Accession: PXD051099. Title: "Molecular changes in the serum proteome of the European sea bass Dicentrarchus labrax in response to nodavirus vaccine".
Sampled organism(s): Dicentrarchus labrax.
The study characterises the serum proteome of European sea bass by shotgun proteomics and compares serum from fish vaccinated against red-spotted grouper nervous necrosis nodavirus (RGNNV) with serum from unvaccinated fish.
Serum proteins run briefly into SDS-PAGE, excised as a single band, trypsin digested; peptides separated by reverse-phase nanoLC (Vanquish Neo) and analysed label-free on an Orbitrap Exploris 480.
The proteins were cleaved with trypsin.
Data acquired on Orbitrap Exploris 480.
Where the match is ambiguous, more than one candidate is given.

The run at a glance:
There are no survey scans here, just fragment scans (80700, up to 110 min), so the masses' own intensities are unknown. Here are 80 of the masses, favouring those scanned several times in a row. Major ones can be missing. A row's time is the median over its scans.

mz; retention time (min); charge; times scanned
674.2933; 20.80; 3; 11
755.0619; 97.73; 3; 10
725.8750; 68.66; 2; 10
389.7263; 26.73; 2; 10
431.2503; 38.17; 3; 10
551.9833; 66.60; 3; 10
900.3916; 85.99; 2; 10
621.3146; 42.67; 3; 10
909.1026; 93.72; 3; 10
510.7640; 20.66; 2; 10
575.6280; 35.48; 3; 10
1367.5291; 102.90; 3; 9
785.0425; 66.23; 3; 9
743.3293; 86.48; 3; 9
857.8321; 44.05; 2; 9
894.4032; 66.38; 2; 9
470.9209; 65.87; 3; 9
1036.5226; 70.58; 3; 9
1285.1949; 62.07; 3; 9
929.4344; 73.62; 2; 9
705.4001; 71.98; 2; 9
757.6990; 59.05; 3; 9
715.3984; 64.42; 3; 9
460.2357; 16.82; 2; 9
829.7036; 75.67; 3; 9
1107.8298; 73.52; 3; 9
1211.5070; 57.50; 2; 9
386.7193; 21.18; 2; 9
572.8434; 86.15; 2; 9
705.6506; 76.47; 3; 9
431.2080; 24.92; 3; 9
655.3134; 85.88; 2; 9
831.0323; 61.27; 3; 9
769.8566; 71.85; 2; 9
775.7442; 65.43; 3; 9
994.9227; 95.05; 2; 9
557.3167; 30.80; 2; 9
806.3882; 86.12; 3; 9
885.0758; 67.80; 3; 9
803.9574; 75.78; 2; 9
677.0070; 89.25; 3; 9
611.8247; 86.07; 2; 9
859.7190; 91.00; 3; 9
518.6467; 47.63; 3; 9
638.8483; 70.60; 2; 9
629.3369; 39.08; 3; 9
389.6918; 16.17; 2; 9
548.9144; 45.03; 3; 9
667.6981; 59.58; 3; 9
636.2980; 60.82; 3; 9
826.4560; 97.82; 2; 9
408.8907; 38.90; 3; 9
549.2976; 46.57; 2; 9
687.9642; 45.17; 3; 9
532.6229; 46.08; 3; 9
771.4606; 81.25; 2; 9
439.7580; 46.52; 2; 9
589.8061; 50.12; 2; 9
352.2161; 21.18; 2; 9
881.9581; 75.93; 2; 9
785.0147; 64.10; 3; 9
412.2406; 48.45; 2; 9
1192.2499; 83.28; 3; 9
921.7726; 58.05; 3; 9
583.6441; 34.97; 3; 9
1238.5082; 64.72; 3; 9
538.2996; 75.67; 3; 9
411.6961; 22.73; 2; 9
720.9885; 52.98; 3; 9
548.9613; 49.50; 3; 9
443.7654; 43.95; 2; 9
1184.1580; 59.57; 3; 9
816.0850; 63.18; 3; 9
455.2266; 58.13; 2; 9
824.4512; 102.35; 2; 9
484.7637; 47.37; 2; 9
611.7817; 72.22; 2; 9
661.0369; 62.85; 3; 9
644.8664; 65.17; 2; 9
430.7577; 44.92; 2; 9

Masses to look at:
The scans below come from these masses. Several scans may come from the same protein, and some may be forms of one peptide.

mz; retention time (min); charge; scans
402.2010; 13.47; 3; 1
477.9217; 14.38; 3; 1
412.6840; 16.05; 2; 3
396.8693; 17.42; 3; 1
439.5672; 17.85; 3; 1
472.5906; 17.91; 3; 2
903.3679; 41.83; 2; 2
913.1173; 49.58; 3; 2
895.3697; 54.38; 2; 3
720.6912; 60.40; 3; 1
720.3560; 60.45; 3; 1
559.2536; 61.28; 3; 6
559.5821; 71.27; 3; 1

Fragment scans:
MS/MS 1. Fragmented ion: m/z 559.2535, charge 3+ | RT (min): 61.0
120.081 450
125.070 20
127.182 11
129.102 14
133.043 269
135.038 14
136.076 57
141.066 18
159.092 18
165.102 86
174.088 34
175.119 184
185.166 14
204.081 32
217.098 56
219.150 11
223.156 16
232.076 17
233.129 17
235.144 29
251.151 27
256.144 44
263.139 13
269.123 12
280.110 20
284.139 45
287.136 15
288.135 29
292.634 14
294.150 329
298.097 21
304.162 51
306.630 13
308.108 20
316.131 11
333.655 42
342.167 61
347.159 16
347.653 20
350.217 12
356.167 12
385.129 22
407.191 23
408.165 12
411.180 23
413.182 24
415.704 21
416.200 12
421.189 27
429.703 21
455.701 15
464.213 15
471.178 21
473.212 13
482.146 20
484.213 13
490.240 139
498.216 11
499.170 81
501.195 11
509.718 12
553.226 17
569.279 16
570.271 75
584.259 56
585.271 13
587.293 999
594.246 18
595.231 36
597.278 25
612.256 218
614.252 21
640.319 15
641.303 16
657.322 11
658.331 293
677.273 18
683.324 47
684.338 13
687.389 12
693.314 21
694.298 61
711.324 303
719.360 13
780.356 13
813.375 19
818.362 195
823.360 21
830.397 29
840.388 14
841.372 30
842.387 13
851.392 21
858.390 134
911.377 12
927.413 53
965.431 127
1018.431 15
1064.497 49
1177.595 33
Sequences that fit:
  NSC[Carbamidomethyl]HLVFC[Carbamidomethyl]APWER - confident, 99%
Annotation:
imm F 120.08
imm C(cam) 133.04
imm W 159.09
a2 174.09
y1 175.12
internal C[Carbamidomethyl]A-CO 204.08
internal HL-CO 223.16
internal C[Carbamidomethyl]A 232.08
internal HL 251.15
internal PW-CO 256.14
internal FC[Carbamidomethyl]-CO 280.11
internal PW 284.14
y2-NH3 287.14
internal WE-CO 288.14
y4^2 294.15
internal C[Carbamidomethyl]H 298.10
y2 304.16
b5^2 306.63
internal FC[Carbamidomethyl] 308.11
internal WE 316.13
b6-H2O^2 347.16
b6-NH3^2 347.65
internal HLV 350.22
b6^2 356.17
internal SC[Carbamidomethyl]H 385.13
internal C[Carbamidomethyl]HL 411.18
internal PWE 413.18
b7-NH3^2 421.19
b7^2 429.70
a4 471.18
y3-NH3 473.21
b4-NH3 482.15
y3 490.24
internal SC[Carbamidomethyl]HL 498.22
b4 499.17
b8-NH3^2 501.20
b8^2 509.72
y4-H2O 569.28
y4-NH3 570.27
a5 584.26
y4 587.29
b5-H2O 594.25
b5-NH3 595.23
b5 612.26
y5-H2O 640.32
y5-NH3 641.30
y5 658.33
a6 683.32
b6-H2O 693.31
b6-NH3 694.30
b6 711.32
y6 818.36
a7 830.40
b7-H2O 840.39
b7-NH3 841.37
b7 858.39
y7 965.43
b8 1018.43
y8 1064.50
y9 1177.60

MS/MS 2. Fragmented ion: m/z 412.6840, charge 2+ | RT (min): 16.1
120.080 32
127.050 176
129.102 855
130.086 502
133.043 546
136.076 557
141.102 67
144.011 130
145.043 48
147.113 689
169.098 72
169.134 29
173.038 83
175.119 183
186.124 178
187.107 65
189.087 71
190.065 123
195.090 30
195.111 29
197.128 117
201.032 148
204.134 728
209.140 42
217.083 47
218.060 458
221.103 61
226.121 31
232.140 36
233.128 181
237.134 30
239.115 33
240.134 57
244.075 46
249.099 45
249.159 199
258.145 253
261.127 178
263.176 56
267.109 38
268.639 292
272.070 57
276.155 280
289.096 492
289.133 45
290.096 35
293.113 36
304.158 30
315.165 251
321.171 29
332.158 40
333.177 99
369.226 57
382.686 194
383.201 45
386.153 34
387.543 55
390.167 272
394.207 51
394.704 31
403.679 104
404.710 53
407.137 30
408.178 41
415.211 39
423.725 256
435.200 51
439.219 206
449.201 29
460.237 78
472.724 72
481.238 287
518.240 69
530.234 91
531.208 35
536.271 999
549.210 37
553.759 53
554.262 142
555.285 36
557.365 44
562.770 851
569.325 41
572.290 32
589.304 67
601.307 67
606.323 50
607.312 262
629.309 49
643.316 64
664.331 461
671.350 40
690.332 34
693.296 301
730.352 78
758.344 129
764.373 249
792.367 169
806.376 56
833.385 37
Sequences that fit:
  C[Carbamidomethyl]GAPYEK - confident, 99%
Annotation:
y1-H2O 129.10
y1-NH3 130.09
a1 133.04
imm Y 136.08
internal AP-CO 141.10
y1 147.11
internal AP 169.10
a2 190.07
b2 218.06
internal GAP 226.12
y2-H2O 258.15
y4^2 268.64
y2 276.16
b3 289.10
internal YE 293.11
y5^2 304.16
internal APY 332.16
b4 386.15
internal PYE 390.17
prec-H2O^2 403.68
y3 439.22
b5-H2O 531.21
y4 536.27
b5 549.21
y5-H2O 589.30
y5 607.31
y6 664.33

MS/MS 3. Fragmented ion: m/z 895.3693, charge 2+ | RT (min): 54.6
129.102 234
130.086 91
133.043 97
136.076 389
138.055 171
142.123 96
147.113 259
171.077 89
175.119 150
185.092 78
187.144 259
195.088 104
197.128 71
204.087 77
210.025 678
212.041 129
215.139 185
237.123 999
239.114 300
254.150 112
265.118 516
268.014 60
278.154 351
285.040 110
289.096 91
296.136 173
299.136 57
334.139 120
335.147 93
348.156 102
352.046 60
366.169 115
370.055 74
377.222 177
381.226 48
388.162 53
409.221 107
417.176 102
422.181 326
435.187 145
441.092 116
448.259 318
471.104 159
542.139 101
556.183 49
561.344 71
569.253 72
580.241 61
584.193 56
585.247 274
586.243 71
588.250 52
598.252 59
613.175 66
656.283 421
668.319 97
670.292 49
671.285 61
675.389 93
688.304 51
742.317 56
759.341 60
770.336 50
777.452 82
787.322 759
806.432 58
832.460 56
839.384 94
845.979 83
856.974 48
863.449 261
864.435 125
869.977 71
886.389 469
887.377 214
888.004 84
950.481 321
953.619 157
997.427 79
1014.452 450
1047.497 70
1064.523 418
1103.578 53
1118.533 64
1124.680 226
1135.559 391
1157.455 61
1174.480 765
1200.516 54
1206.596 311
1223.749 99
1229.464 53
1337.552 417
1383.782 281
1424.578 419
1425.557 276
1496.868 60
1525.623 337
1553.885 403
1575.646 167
Sequences that fit:
  TYTSYC[Carbamidomethyl]QVMAYSC[Carbamidomethyl]R - confident, 99%
Annotation:
imm C(cam) 133.04
imm Y 136.08
y1 175.12
a2 237.12
b2 265.12
internal C[Carbamidomethyl]Q 289.10
y2 335.15
b3-H2O 348.16
b3 366.17
internal C[Carbamidomethyl]QV 388.16
y3 422.18
b4-H2O 435.19
y4 585.25
b5-H2O 598.25
y5 656.28
y6 787.32
y7 886.39
y8-NH3 997.43
y8 1014.45
y9-NH3 1157.46
y9 1174.48
y10 1337.55
y11 1424.58
y12 1525.62

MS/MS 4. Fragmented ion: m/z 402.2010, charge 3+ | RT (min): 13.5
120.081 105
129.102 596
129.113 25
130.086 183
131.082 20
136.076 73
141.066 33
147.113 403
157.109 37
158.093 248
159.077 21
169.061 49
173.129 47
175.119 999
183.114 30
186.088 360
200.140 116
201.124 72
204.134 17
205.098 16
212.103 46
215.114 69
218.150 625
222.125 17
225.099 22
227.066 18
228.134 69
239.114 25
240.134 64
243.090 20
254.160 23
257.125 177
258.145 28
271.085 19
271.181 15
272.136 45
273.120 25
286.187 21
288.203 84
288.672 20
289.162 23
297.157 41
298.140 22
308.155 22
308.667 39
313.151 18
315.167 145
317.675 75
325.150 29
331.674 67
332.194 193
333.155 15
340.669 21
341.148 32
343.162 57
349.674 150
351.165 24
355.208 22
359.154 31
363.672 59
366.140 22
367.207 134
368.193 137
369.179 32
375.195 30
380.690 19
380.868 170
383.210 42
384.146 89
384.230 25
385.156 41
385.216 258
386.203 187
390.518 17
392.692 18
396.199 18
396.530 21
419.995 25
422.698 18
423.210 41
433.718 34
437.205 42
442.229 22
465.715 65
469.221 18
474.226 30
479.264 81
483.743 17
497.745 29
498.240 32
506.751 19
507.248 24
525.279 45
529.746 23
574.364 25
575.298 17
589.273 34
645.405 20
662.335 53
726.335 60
Sequences that fit:
  RPTM[Oxidation]SHFGQK - confident, 99%
Annotation:
imm F 120.08
y1-H2O 129.10
a1 129.11
y1-NH3 130.09
y1 147.11
y4^2 240.13
b2 254.16
y2-NH3 258.15
y5^2 308.67
y3-NH3 315.17
y3 332.19
internal FGQ 333.16
b3 355.21
b6^2 363.67
prec-CH4SO^3 380.87
prec-H2O^3 396.20
prec-NH3^3 396.53
b7^2 437.21
b8^2 465.72
y4 479.26
b5-CH4SO 525.28
b9^2 529.75
b5 589.27
b6-CH4SO 662.34
b6 726.34

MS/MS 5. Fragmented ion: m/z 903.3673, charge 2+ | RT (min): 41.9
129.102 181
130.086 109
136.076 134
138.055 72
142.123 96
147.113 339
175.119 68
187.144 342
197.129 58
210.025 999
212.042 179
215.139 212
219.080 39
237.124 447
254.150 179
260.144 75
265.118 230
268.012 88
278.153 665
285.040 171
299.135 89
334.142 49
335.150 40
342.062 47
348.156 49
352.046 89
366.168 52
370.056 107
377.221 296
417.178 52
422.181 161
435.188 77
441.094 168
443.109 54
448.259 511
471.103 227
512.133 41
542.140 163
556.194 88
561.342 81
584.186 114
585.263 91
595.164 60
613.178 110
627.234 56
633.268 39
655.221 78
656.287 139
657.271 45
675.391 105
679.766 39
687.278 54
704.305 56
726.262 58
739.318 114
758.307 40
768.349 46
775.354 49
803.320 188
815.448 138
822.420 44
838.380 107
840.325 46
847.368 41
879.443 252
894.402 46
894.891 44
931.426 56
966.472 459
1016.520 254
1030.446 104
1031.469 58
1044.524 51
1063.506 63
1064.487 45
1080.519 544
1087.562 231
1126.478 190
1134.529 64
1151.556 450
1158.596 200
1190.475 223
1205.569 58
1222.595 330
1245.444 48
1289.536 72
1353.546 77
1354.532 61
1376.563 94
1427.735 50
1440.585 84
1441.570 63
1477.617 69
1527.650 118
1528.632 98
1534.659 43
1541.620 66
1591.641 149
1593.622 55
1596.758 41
Relative to scan 3, this peptide measures about 16.00 Da heavier. Shared peaks include scan 3's b2, b3, y1, y2, y3 and y5. Moved by the same mass: scan 3's y6 to 803.32, y8 to 1030.45, y9 to 1190.48, y10 to 1353.55, y11 to 1440.59.
Sequences that fit:
  TYTSYC[Carbamidomethyl]QVM[Oxidation]AYSC[Carbamidomethyl]R - confident, 99%
Annotation:
imm Y 136.08
y1 175.12
a2 237.12
b2 265.12
y2 335.15
b3-H2O 348.16
b3 366.17
y3 422.18
b4-H2O 435.19
y5 656.29
y6-CH4SO 739.32
y6 803.32
y8 1030.45
y9-CH4SO 1126.48
y9 1190.48
y10-CH4SO 1289.54
y10 1353.55
y11 1440.59
y12-CH4SO 1477.62
y12 1541.62

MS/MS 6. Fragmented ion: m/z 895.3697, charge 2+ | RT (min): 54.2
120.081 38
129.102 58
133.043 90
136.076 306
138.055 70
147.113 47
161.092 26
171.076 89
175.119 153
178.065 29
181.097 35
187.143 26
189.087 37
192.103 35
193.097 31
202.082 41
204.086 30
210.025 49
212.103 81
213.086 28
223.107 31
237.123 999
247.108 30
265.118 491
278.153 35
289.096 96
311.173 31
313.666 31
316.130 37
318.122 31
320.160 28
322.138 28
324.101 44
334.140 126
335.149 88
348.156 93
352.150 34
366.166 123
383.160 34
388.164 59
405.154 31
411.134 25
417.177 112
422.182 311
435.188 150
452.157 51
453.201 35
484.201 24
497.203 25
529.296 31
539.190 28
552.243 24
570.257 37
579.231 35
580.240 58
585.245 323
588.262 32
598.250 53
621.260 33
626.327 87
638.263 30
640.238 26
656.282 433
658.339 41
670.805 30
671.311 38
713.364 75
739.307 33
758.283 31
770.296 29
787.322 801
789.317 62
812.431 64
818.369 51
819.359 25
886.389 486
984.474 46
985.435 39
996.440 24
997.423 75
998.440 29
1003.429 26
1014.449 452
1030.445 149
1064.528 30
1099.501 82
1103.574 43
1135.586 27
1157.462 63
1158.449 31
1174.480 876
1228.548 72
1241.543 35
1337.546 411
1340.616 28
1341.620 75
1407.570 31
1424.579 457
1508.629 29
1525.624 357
Same precursor as scan 3 and at about the same time. The peaks in common include scan 3's y5, y6, y7, y8, y9, y10, y11 and y12.
Sequences that fit:
  TYTSYC[Carbamidomethyl]QVMAYSC[Carbamidomethyl]R - confident, 99%
Annotation:
imm C(cam) 133.04
imm Y 136.08
internal TS-CO 161.09
internal TS-H2O 171.08
y1 175.12
internal TS 189.09
a2 237.12
b2-H2O 247.11
b2 265.12
internal C[Carbamidomethyl]Q 289.10
y2-NH3 318.12
internal AYS 322.14
internal YC[Carbamidomethyl] 324.10
internal YTS-H2O 334.14
y2 335.15
b3-H2O 348.16
internal YTS 352.15
b3 366.17
internal C[Carbamidomethyl]QV 388.16
y3-NH3 405.15
internal SYC[Carbamidomethyl] 411.13
y3 422.18
b4-H2O 435.19
internal YC[Carbamidomethyl]Q 452.16
b4 453.20
internal SYC[Carbamidomethyl]Q 539.19
y9-NH3^2 579.23
y4 585.25
b5-H2O 598.25
y5 656.28
b6-H2O 758.28
y6-NH3 770.30
y6 787.32
y7 886.39
y8-H2O 996.44
y8-NH3 997.42
y8 1014.45
y9-NH3 1157.46
y9 1174.48
y10 1337.55
y11 1424.58
y12 1525.62

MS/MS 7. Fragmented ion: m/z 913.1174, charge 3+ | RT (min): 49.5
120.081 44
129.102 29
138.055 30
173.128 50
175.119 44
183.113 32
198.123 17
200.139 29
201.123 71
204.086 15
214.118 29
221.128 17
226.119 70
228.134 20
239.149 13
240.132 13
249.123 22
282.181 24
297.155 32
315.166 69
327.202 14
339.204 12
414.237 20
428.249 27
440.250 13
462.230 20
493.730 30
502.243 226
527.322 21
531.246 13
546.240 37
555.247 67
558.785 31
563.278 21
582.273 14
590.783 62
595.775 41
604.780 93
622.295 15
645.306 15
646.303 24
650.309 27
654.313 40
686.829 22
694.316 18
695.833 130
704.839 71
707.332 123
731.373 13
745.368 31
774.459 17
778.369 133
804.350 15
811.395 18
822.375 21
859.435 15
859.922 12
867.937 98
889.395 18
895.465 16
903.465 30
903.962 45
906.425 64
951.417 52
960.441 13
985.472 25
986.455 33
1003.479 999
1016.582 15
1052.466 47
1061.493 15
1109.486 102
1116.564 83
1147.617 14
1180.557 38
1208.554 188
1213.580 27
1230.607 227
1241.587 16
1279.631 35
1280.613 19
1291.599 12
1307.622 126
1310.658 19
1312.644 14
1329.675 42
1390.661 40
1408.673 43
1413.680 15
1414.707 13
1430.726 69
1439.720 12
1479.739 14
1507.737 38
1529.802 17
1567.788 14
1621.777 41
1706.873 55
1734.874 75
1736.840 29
Sequences that fit:
  FTSSRDQETGVVTVNLPQAGSTSAER - confident, 99%
Annotation:
imm F 120.08
internal VT-CO 173.13
y1 175.12
internal VT-H2O 183.11
internal PQ-CO 198.12
internal NL-CO 200.14
internal VT 201.12
internal VN 214.12
a2 221.13
internal PQ 226.12
internal NL 228.13
b2 249.12
internal PQA 297.16
internal TVN 315.17
internal VNL 327.20
internal LPQ 339.20
internal VTVN 414.24
internal TVNL 428.25
y4 462.23
y10-NH3^2 493.73
y10^2 502.24
b10-H2O^2 546.24
b10^2 555.25
y11^2 558.79
y5 563.28
b11-H2O^2 595.78
b11^2 604.78
b12-H2O^2 645.31
y6 650.31
b12^2 654.31
b6 694.32
b13-H2O^2 695.83
b13^2 704.84
y7 707.33
b14-H2O^2 745.37
y8 778.37
b15^2 811.40
b7 822.38
b16^2 867.94
y9-NH3 889.40
y9 906.43
b8 951.42
y10-H2O 985.47
y10-NH3 986.46
y10 1003.48
b9 1052.47
b10 1109.49
y11 1116.56
a11 1180.56
b11 1208.55
y12-NH3 1213.58
y12 1230.61
a12 1279.63
b12 1307.62
y13-NH3 1312.64
y13 1329.68
b13-H2O 1390.66
b13 1408.67
y14 1430.73
a14 1479.74
b14 1507.74
y15 1529.80
b15 1621.78
a16 1706.87
b16 1734.87

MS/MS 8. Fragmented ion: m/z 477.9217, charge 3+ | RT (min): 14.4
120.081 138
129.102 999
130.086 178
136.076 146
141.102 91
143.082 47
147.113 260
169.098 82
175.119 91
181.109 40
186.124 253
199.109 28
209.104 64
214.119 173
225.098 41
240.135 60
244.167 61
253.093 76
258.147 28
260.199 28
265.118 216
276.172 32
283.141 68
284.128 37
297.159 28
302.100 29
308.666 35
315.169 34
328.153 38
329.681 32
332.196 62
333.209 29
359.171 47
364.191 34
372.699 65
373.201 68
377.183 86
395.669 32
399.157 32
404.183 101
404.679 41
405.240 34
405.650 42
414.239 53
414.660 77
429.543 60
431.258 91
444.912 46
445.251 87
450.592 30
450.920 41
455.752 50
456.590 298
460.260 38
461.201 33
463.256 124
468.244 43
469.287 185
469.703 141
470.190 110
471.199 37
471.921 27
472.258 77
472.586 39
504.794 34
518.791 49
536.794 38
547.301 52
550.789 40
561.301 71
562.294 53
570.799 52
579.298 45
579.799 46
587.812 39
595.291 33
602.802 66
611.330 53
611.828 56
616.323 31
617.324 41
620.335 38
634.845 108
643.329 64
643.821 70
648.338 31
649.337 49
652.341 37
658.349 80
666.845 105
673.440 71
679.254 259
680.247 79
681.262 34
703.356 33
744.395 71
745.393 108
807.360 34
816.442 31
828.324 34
Relative to scan 4, the neutral mass is about 227.16 Da heavier. Recurring here: scan 4's y1, y3, y4^2 and y5^2. Moved by the same mass, divided by the ion's charge: that scan's b5 to 816.44 (b7 here), b7^2 to 550.79 (b9^2 here), b8^2 to 579.30 (b10^2 here), b9^2 to 643.33 (b11^2 here).
Sequences that fit:
  VKRPTM[Oxidation]SHFGQK - confident, 99%
Annotation:
imm F 120.08
y1-H2O 129.10
y1-NH3 130.09
y1 147.11
y4^2 240.14
y2-NH3 258.15
y5^2 308.67
y3-NH3 315.17
y3 332.20
prec-CH4SO^3 456.59
b8-H2O^2 468.24
prec-H2O^3 471.92
b9^2 550.79
y10-CH4SO^2 570.80
b10^2 579.30
b10^2 iso1 579.80
y10^2 602.80
y5 616.32
y11-CH4SO^2 634.85
b11^2 643.33
y11^2 666.85
y6 703.36
b7 816.44

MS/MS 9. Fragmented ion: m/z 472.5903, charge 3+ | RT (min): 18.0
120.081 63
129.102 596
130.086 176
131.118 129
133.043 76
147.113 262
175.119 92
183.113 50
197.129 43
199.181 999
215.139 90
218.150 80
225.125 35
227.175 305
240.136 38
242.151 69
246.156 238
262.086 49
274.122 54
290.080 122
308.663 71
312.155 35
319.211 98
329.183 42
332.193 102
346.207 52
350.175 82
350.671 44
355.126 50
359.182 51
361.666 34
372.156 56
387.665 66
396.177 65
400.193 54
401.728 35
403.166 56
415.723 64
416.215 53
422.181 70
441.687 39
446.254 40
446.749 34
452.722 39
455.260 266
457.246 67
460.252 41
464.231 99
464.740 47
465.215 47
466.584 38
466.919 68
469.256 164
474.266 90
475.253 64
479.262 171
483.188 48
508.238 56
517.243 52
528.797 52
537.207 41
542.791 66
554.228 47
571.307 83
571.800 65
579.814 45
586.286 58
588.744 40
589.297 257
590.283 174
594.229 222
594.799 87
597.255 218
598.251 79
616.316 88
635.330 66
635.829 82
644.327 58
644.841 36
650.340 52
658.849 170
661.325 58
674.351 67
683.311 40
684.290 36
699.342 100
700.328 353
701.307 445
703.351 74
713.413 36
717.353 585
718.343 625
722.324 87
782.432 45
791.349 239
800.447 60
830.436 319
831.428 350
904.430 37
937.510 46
Compared with scan 8, the neutral mass is about 15.99 Da lighter. Recurring here: that scan's y1, y3, y4^2, y5, y5^2 and y6. Shifted by that mass, divided by the ion's charge: that scan's b7 to 800.45, b9^2 to 542.79, b10^2 to 571.31, b11^2 to 635.33, y10^2 to 594.80.
Sequences that fit:
  VKRPTMSHFGQK - confident, 99%
Annotation:
imm F 120.08
y1-H2O 129.10
y1-NH3 130.09
y1 147.11
y4^2 240.14
y5^2 308.66
y3 332.19
b8-H2O^2 460.25
prec-H2O^3 466.58
prec-NH3^3 466.92
b8^2 469.26
y4 479.26
y9-NH3^2 508.24
b9^2 542.79
b10^2 571.31
y10-NH3^2 586.29
y10^2 594.80
y5 616.32
b11^2 635.33
b11^2 iso1 635.83
y11-NH3^2 650.34
y11^2 658.85
y6 703.35
b6 713.41
b7-H2O 782.43
b7 800.45
b8 937.51
Looks chimeric with: ILQDQQAK (2+), giving y2 218.15, b2 227.18, y3 346.21, y4 474.27, y5 589.30, y6 717.35, y7 830.44

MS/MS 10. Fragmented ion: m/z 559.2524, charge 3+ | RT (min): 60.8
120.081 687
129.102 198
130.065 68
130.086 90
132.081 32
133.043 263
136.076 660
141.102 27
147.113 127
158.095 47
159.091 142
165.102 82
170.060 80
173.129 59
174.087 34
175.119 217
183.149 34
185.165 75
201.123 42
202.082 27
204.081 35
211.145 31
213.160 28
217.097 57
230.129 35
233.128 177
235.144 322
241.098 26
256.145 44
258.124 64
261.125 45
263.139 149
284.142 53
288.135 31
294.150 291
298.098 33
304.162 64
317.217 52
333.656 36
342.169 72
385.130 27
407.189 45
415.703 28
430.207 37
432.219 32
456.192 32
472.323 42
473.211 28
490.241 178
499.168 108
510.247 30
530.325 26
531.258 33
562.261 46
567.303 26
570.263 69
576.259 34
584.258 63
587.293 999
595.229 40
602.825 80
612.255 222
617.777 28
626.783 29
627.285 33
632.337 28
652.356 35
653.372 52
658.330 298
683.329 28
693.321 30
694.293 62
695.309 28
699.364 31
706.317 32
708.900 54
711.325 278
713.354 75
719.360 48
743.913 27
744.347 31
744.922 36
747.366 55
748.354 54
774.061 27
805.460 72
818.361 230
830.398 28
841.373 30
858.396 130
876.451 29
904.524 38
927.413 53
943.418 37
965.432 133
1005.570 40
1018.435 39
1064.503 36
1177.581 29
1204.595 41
The same precursor as scan 1 and at about the same time. The peaks in common include that scan's y3, y4, y4^2, y5, y6, y7, y8 and y9.
Sequences that fit:
  NSC[Carbamidomethyl]HLVFC[Carbamidomethyl]APWER - confident, 99%
Annotation:
imm F 120.08
imm C(cam) 133.04
y1-NH3 158.10
imm W 159.09
a2 174.09
y1 175.12
internal LV-CO 185.17
b2 202.08
internal LV 213.16
y4^2 294.15
internal C[Carbamidomethyl]H 298.10
y2 304.16
internal SC[Carbamidomethyl]H 385.13
y3-NH3 473.21
y3 490.24
b4 499.17
internal C[Carbamidomethyl]HLV 510.25
y4-NH3 570.26
a5 584.26
y4 587.29
b5-NH3 595.23
b5 612.26
y5 658.33
a6 683.33
b6-NH3 694.29
b6 711.33
y6 818.36
a7 830.40
b7-NH3 841.37
b7 858.40
y7 965.43
y8 1064.50
y9 1177.58

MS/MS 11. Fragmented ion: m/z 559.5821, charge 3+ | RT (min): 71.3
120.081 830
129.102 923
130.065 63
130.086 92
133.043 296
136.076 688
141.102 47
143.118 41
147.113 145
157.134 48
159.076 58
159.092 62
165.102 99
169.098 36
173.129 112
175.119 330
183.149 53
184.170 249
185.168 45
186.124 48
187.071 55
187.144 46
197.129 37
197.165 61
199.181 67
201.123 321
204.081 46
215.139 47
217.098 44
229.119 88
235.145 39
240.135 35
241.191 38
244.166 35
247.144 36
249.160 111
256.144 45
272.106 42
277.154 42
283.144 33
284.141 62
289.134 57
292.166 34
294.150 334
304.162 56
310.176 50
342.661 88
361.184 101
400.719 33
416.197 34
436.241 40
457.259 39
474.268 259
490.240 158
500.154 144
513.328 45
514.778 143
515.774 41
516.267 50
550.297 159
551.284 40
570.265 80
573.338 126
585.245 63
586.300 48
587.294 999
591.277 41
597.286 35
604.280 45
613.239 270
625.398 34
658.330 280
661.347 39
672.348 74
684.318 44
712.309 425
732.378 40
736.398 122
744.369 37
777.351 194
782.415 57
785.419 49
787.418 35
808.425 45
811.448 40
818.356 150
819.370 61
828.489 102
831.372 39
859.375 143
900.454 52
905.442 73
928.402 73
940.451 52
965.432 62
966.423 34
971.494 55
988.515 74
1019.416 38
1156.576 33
Relative to scan 1, this peptide measures about 0.99 Da heavier. The peaks in common include that scan's y1, y2, y3, y4, y4^2, y5, y6 and y7. Moved by the same mass: that scan's b4 to 500.15, b5 to 613.24, b6 to 712.31, b7 to 859.38.
Sequences that fit:
  N[Deamidated]SC[Carbamidomethyl]HLVFC[Carbamidomethyl]APWER - confident, 98%
Annotation:
imm F 120.08
imm C(cam) 133.04
imm W 159.09
y1 175.12
y4^2 294.15
y2 304.16
y3 490.24
b4 500.15
y4-NH3 570.27
b10-H2O^2 585.25
y4 587.29
b5 613.24
y5 658.33
a6 684.32
b6 712.31
y6 818.36
b7 859.38
y7 965.43

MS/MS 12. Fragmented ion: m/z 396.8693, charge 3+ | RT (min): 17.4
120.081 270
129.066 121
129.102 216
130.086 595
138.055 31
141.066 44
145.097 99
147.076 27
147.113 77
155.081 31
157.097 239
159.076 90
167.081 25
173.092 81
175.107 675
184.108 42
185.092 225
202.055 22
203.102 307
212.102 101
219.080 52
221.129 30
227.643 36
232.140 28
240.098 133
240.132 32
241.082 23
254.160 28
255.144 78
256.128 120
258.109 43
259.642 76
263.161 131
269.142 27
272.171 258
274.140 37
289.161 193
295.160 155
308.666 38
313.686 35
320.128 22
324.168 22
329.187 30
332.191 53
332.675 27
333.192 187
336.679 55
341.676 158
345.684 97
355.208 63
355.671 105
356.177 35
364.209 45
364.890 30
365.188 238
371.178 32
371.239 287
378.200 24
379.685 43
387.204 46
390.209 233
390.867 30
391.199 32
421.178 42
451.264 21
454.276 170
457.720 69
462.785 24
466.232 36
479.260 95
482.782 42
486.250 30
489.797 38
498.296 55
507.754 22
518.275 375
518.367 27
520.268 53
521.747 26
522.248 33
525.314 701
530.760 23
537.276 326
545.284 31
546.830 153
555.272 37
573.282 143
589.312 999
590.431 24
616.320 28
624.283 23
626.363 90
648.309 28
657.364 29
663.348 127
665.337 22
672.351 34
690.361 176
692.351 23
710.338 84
Compared with scan 4, the neutral mass is about 16.00 Da lighter. Shared peaks include scan 4's b2, b3, y1, y3, y4, y4^2 and y5^2. Moved by the same mass, divided by the ion's charge: scan 4's b5 to 573.28, b6 to 710.34, b6^2 to 355.67, b8^2 to 457.72, b9^2 to 521.75.
Sequences that fit:
  RPTMSHFGQK - confident, 99%
Annotation:
imm F 120.08
y1-H2O 129.10
y1-NH3 130.09
y1 147.11
y4^2 240.13
b2 254.16
y5^2 308.67
y3 332.19
b3 355.21
b6^2 355.67
prec-H2O^3 390.87
prec-NH3^3 391.20
b8^2 457.72
y4 479.26
b4 486.25
b9^2 521.75
b9^2 iso1 522.25
a5 545.28
b5-H2O 555.27
b5 573.28
y5 616.32
b6 710.34
Looks chimeric with: TTAM[Oxidation]VPR (2+), giving b2 203.10, y2 272.17, b3 274.14, y3 371.24, b4 421.18, y4 518.28, y5 589.31, y6 690.36

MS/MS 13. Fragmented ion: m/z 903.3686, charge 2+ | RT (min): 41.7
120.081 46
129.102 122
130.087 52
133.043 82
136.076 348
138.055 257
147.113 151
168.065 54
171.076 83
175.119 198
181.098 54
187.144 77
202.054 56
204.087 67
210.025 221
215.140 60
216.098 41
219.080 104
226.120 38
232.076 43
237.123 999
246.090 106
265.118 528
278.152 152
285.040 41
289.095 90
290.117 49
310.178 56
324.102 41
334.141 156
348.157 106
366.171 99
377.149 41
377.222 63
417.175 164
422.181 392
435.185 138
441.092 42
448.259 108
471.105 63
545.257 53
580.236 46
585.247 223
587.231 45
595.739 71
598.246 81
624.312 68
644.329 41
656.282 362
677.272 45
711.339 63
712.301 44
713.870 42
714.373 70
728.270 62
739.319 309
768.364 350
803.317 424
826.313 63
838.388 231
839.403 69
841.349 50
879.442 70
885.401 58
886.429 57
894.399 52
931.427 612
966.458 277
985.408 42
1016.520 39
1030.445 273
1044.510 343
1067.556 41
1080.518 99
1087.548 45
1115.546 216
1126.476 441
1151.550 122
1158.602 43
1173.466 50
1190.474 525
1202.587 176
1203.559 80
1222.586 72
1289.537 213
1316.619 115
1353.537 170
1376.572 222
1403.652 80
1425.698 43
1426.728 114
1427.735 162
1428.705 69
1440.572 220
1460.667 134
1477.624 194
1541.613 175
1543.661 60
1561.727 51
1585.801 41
The same precursor as scan 5 and at about the same time. Recurring here: that scan's y3, y5, y6, y8, y9, y10, y11 and y12.
Sequences that fit:
  TYTSYC[Carbamidomethyl]QVM[Oxidation]AYSC[Carbamidomethyl]R - confident, 99%
Annotation:
imm C(cam) 133.04
imm Y 136.08
y1 175.12
a2 237.12
b2 265.12
b3-H2O 348.16
y3 422.18
b4-H2O 435.19
y4 585.25
y9-NH3^2 587.23
y9^2 595.74
b5-H2O 598.25
y5 656.28
y10^2 677.27
y6-CH4SO 739.32
y6 803.32
y7-CH4SO 838.39
b8-H2O 985.41
y8 1030.45
y9-CH4SO 1126.48
y9 1190.47
y10-CH4SO 1289.54
y10 1353.54
y11-CH4SO 1376.57
y11 1440.57
y12-CH4SO 1477.62
y12 1541.61

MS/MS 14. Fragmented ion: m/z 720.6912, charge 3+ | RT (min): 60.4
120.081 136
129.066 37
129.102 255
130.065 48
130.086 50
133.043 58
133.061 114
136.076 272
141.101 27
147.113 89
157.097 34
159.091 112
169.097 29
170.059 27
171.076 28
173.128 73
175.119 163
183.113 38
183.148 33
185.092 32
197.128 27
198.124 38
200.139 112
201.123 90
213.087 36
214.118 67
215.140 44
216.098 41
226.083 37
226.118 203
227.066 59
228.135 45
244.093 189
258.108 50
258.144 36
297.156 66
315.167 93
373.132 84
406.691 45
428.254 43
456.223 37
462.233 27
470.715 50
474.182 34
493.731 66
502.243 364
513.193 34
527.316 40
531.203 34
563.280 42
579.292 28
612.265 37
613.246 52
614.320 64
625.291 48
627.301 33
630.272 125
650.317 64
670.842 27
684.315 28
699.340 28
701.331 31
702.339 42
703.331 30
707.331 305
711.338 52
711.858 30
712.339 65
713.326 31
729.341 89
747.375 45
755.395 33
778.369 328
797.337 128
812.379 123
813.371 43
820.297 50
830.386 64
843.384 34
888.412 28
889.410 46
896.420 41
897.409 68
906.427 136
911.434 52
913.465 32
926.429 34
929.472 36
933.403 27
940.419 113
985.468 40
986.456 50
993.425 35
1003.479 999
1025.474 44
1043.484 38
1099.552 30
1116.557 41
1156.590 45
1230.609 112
Sequences that fit:
  DQETGVVTVNLPQAGSTSAER at M+1 - confident, 99%
Annotation:
internal AG 129.07
internal GV-CO 129.10
internal GV 157.10
internal VT-CO 173.13
y1 175.12
internal VT-H2O 183.11
internal PQ-CO 198.12
internal NL-CO 200.14
internal VT 201.12
internal VN 214.12
a2 216.10
b2-H2O 226.08
internal PQ 226.12
b2-NH3 227.07
internal NL 228.14
b2 244.09
internal QE 258.11
internal TGV 258.14
internal PQA 297.16
internal TVN 315.17
b3 373.13
y4 462.23
b4 474.18
y10-NH3^2 493.73
y10^2 502.24
b5-H2O 513.19
b5 531.20
y5 563.28
b6-H2O 612.27
b6-NH3 613.25
b6 630.27
y6 650.32
y7 707.33
b7-H2O 711.34
b7-H2O iso1 712.34
b7 729.34
y8 778.37
b8-H2O 812.38
b8-NH3 813.37
b8 830.39
y9-H2O 888.41
y9-NH3 889.41
y9 906.43
b9-H2O 911.43
y10-H2O 985.47
y10-NH3 986.46
y10 1003.48
b10-H2O 1025.47
b10 1043.48
y11-NH3 1099.55
y11 1116.56
b11 1156.59
y12 1230.61

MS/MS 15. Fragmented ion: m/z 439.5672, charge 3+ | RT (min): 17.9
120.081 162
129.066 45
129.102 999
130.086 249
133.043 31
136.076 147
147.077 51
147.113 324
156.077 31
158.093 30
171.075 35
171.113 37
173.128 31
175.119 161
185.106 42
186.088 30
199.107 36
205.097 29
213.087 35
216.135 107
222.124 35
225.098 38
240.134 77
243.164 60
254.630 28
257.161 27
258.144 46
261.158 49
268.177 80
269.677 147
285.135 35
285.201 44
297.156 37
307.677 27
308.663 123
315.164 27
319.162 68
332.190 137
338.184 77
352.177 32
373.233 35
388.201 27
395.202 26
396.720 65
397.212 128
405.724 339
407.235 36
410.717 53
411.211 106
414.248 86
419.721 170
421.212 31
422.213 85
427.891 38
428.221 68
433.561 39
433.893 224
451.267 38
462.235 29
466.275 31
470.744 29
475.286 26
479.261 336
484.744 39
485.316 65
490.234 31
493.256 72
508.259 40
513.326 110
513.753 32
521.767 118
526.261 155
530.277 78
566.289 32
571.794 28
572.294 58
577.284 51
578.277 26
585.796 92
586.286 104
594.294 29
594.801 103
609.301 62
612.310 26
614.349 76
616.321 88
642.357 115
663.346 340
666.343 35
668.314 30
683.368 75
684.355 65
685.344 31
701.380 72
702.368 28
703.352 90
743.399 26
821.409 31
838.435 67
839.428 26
Against scan 9, the neutral mass is about 99.07 Da lighter. The peaks in common include that scan's y1, y3, y4, y4^2, y5, y5^2, y6 and y10^2. Shifted by that mass, divided by the ion's charge: scan 9's b6 to 614.35 (b5 here), b7 to 701.38 (b6 here), b8 to 838.44 (b7 here), b8^2 to 419.72 (b7^2 here), b9^2 to 493.26 (b8^2 here).
Sequences that fit:
  KRPTMSHFGQK - confident, 99%
Annotation:
imm F 120.08
y1-H2O 129.10
y1-NH3 130.09
y1 147.11
internal GQ-CO 158.09
internal PT-CO 171.11
internal GQ 186.09
internal PT 199.11
internal FG 205.10
internal SH 225.10
y4^2 240.13
y2-H2O 257.16
y2-NH3 258.14
b2-NH3 268.18
internal HF 285.14
b2 285.20
b5^2 307.68
y5^2 308.66
y3-NH3 315.16
y3 332.19
y6^2 352.18
b7-H2O^2 410.72
b7-NH3^2 411.21
b7^2 419.72
prec-H2O^3 433.56
prec-NH3^3 433.89
y4-NH3 462.24
b4-NH3 466.28
y4 479.26
b8-NH3^2 484.74
b8^2 493.26
b9^2 521.77
b10-NH3^2 577.28
b10^2 585.80
y10-NH3^2 586.29
y10^2 594.80
b5 614.35
y5 616.32
b6-H2O 683.37
b6-NH3 684.36
y6-H2O 685.34
b6 701.38
y6 703.35
b7-NH3 821.41
b7 838.44

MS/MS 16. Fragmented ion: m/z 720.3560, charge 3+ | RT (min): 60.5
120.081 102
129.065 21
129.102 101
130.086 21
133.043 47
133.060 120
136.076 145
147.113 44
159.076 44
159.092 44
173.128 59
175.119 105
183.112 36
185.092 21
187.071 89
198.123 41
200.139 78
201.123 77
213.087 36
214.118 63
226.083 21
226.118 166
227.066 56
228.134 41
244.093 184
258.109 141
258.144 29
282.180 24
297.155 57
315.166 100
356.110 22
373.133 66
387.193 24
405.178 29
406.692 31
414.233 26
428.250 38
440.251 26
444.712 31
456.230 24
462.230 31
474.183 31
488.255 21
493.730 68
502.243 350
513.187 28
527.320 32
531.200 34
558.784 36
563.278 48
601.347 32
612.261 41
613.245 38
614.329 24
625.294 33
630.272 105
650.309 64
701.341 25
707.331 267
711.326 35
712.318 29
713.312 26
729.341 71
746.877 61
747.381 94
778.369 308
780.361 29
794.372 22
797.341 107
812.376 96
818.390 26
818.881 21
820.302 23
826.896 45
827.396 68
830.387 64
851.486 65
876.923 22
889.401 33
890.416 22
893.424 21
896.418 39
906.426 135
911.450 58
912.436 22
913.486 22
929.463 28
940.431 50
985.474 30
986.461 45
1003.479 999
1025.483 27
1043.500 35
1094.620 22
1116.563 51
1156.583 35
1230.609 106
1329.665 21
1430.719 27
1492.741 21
Relative to scan 7, this peptide measures about 578.28 Da lighter. The peaks in common include scan 7's y9, y10, y10^2, y11, y11^2, y12, y13 and y14. Moved by the same mass: that scan's b7 to 244.09 (b2 here), b8 to 373.13 (b3 here), b9 to 474.18 (b4 here), b10 to 531.20 (b5 here), b11 to 630.27 (b6 here).
Sequences that fit:
  DQETGVVTVNLPQAGSTSAER - confident, 99%
Annotation:
internal AG 129.07
internal TG 159.08
internal VT-CO 173.13
y1 175.12
internal VT-H2O 183.11
internal PQ-CO 198.12
internal NL-CO 200.14
internal VT 201.12
internal VN 214.12
b2-H2O 226.08
internal PQ 226.12
b2-NH3 227.07
internal NL 228.13
b2 244.09
internal QE 258.11
internal TGV 258.14
internal PQA 297.16
internal TVN 315.17
b3-NH3 356.11
b3 373.13
internal VTVN 414.23
internal TVNL 428.25
y9-H2O^2 444.71
y4 462.23
b4 474.18
y10-NH3^2 493.73
y10^2 502.24
b5 531.20
y11^2 558.78
y5 563.28
b6-H2O 612.26
b6-NH3 613.25
b6 630.27
y6 650.31
a7 701.34
y7 707.33
b7-H2O 711.33
b7-NH3 712.32
b7 729.34
y8 778.37
b8-H2O 812.38
b8 830.39
y9-NH3 889.40
y9 906.43
b9-H2O 911.45
b9-NH3 912.44
b9 929.46
y10-H2O 985.47
y10-NH3 986.46
y10 1003.48
b10-H2O 1025.48
b10 1043.50
y11 1116.56
b11 1156.58
y12 1230.61
y13 1329.67
y14 1430.72

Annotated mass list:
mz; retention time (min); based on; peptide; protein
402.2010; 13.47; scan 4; RPTM[Oxidation]SHFGQK; cfi
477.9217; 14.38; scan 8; VKRPTM[Oxidation]SHFGQK; cfi
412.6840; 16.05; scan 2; C[Carbamidomethyl]GAPYEK; cfi
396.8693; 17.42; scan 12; RPTMSHFGQK; cfi
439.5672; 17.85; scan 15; KRPTMSHFGQK; cfi
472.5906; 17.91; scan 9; VKRPTMSHFGQK; cfi
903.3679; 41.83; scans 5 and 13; TYTSYC[Carbamidomethyl]QVM[Oxidation]AYSC[Carbamidomethyl]R; cfi
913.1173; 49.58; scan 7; FTSSRDQETGVVTVNLPQAGSTSAER; cfi
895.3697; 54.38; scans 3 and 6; TYTSYC[Carbamidomethyl]QVMAYSC[Carbamidomethyl]R; cfi
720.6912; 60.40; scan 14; DQETGVVTVNLPQAGSTSAER at M+1; cfi
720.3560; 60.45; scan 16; DQETGVVTVNLPQAGSTSAER; cfi
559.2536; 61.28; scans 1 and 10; NSC[Carbamidomethyl]HLVFC[Carbamidomethyl]APWER; cfi
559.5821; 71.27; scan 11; N[Deamidated]SC[Carbamidomethyl]HLVFC[Carbamidomethyl]APWER; cfi

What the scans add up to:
- Scans 1, 2, 3, 4, 5, 6, 7, 8, 9, 10, 11, 12, 13, 14, 15 and 16: 8 peptides of trypsin (cfi, A0A8C4H1E1). These scans cover residues 74-86 and 115-173 of its 651 residues.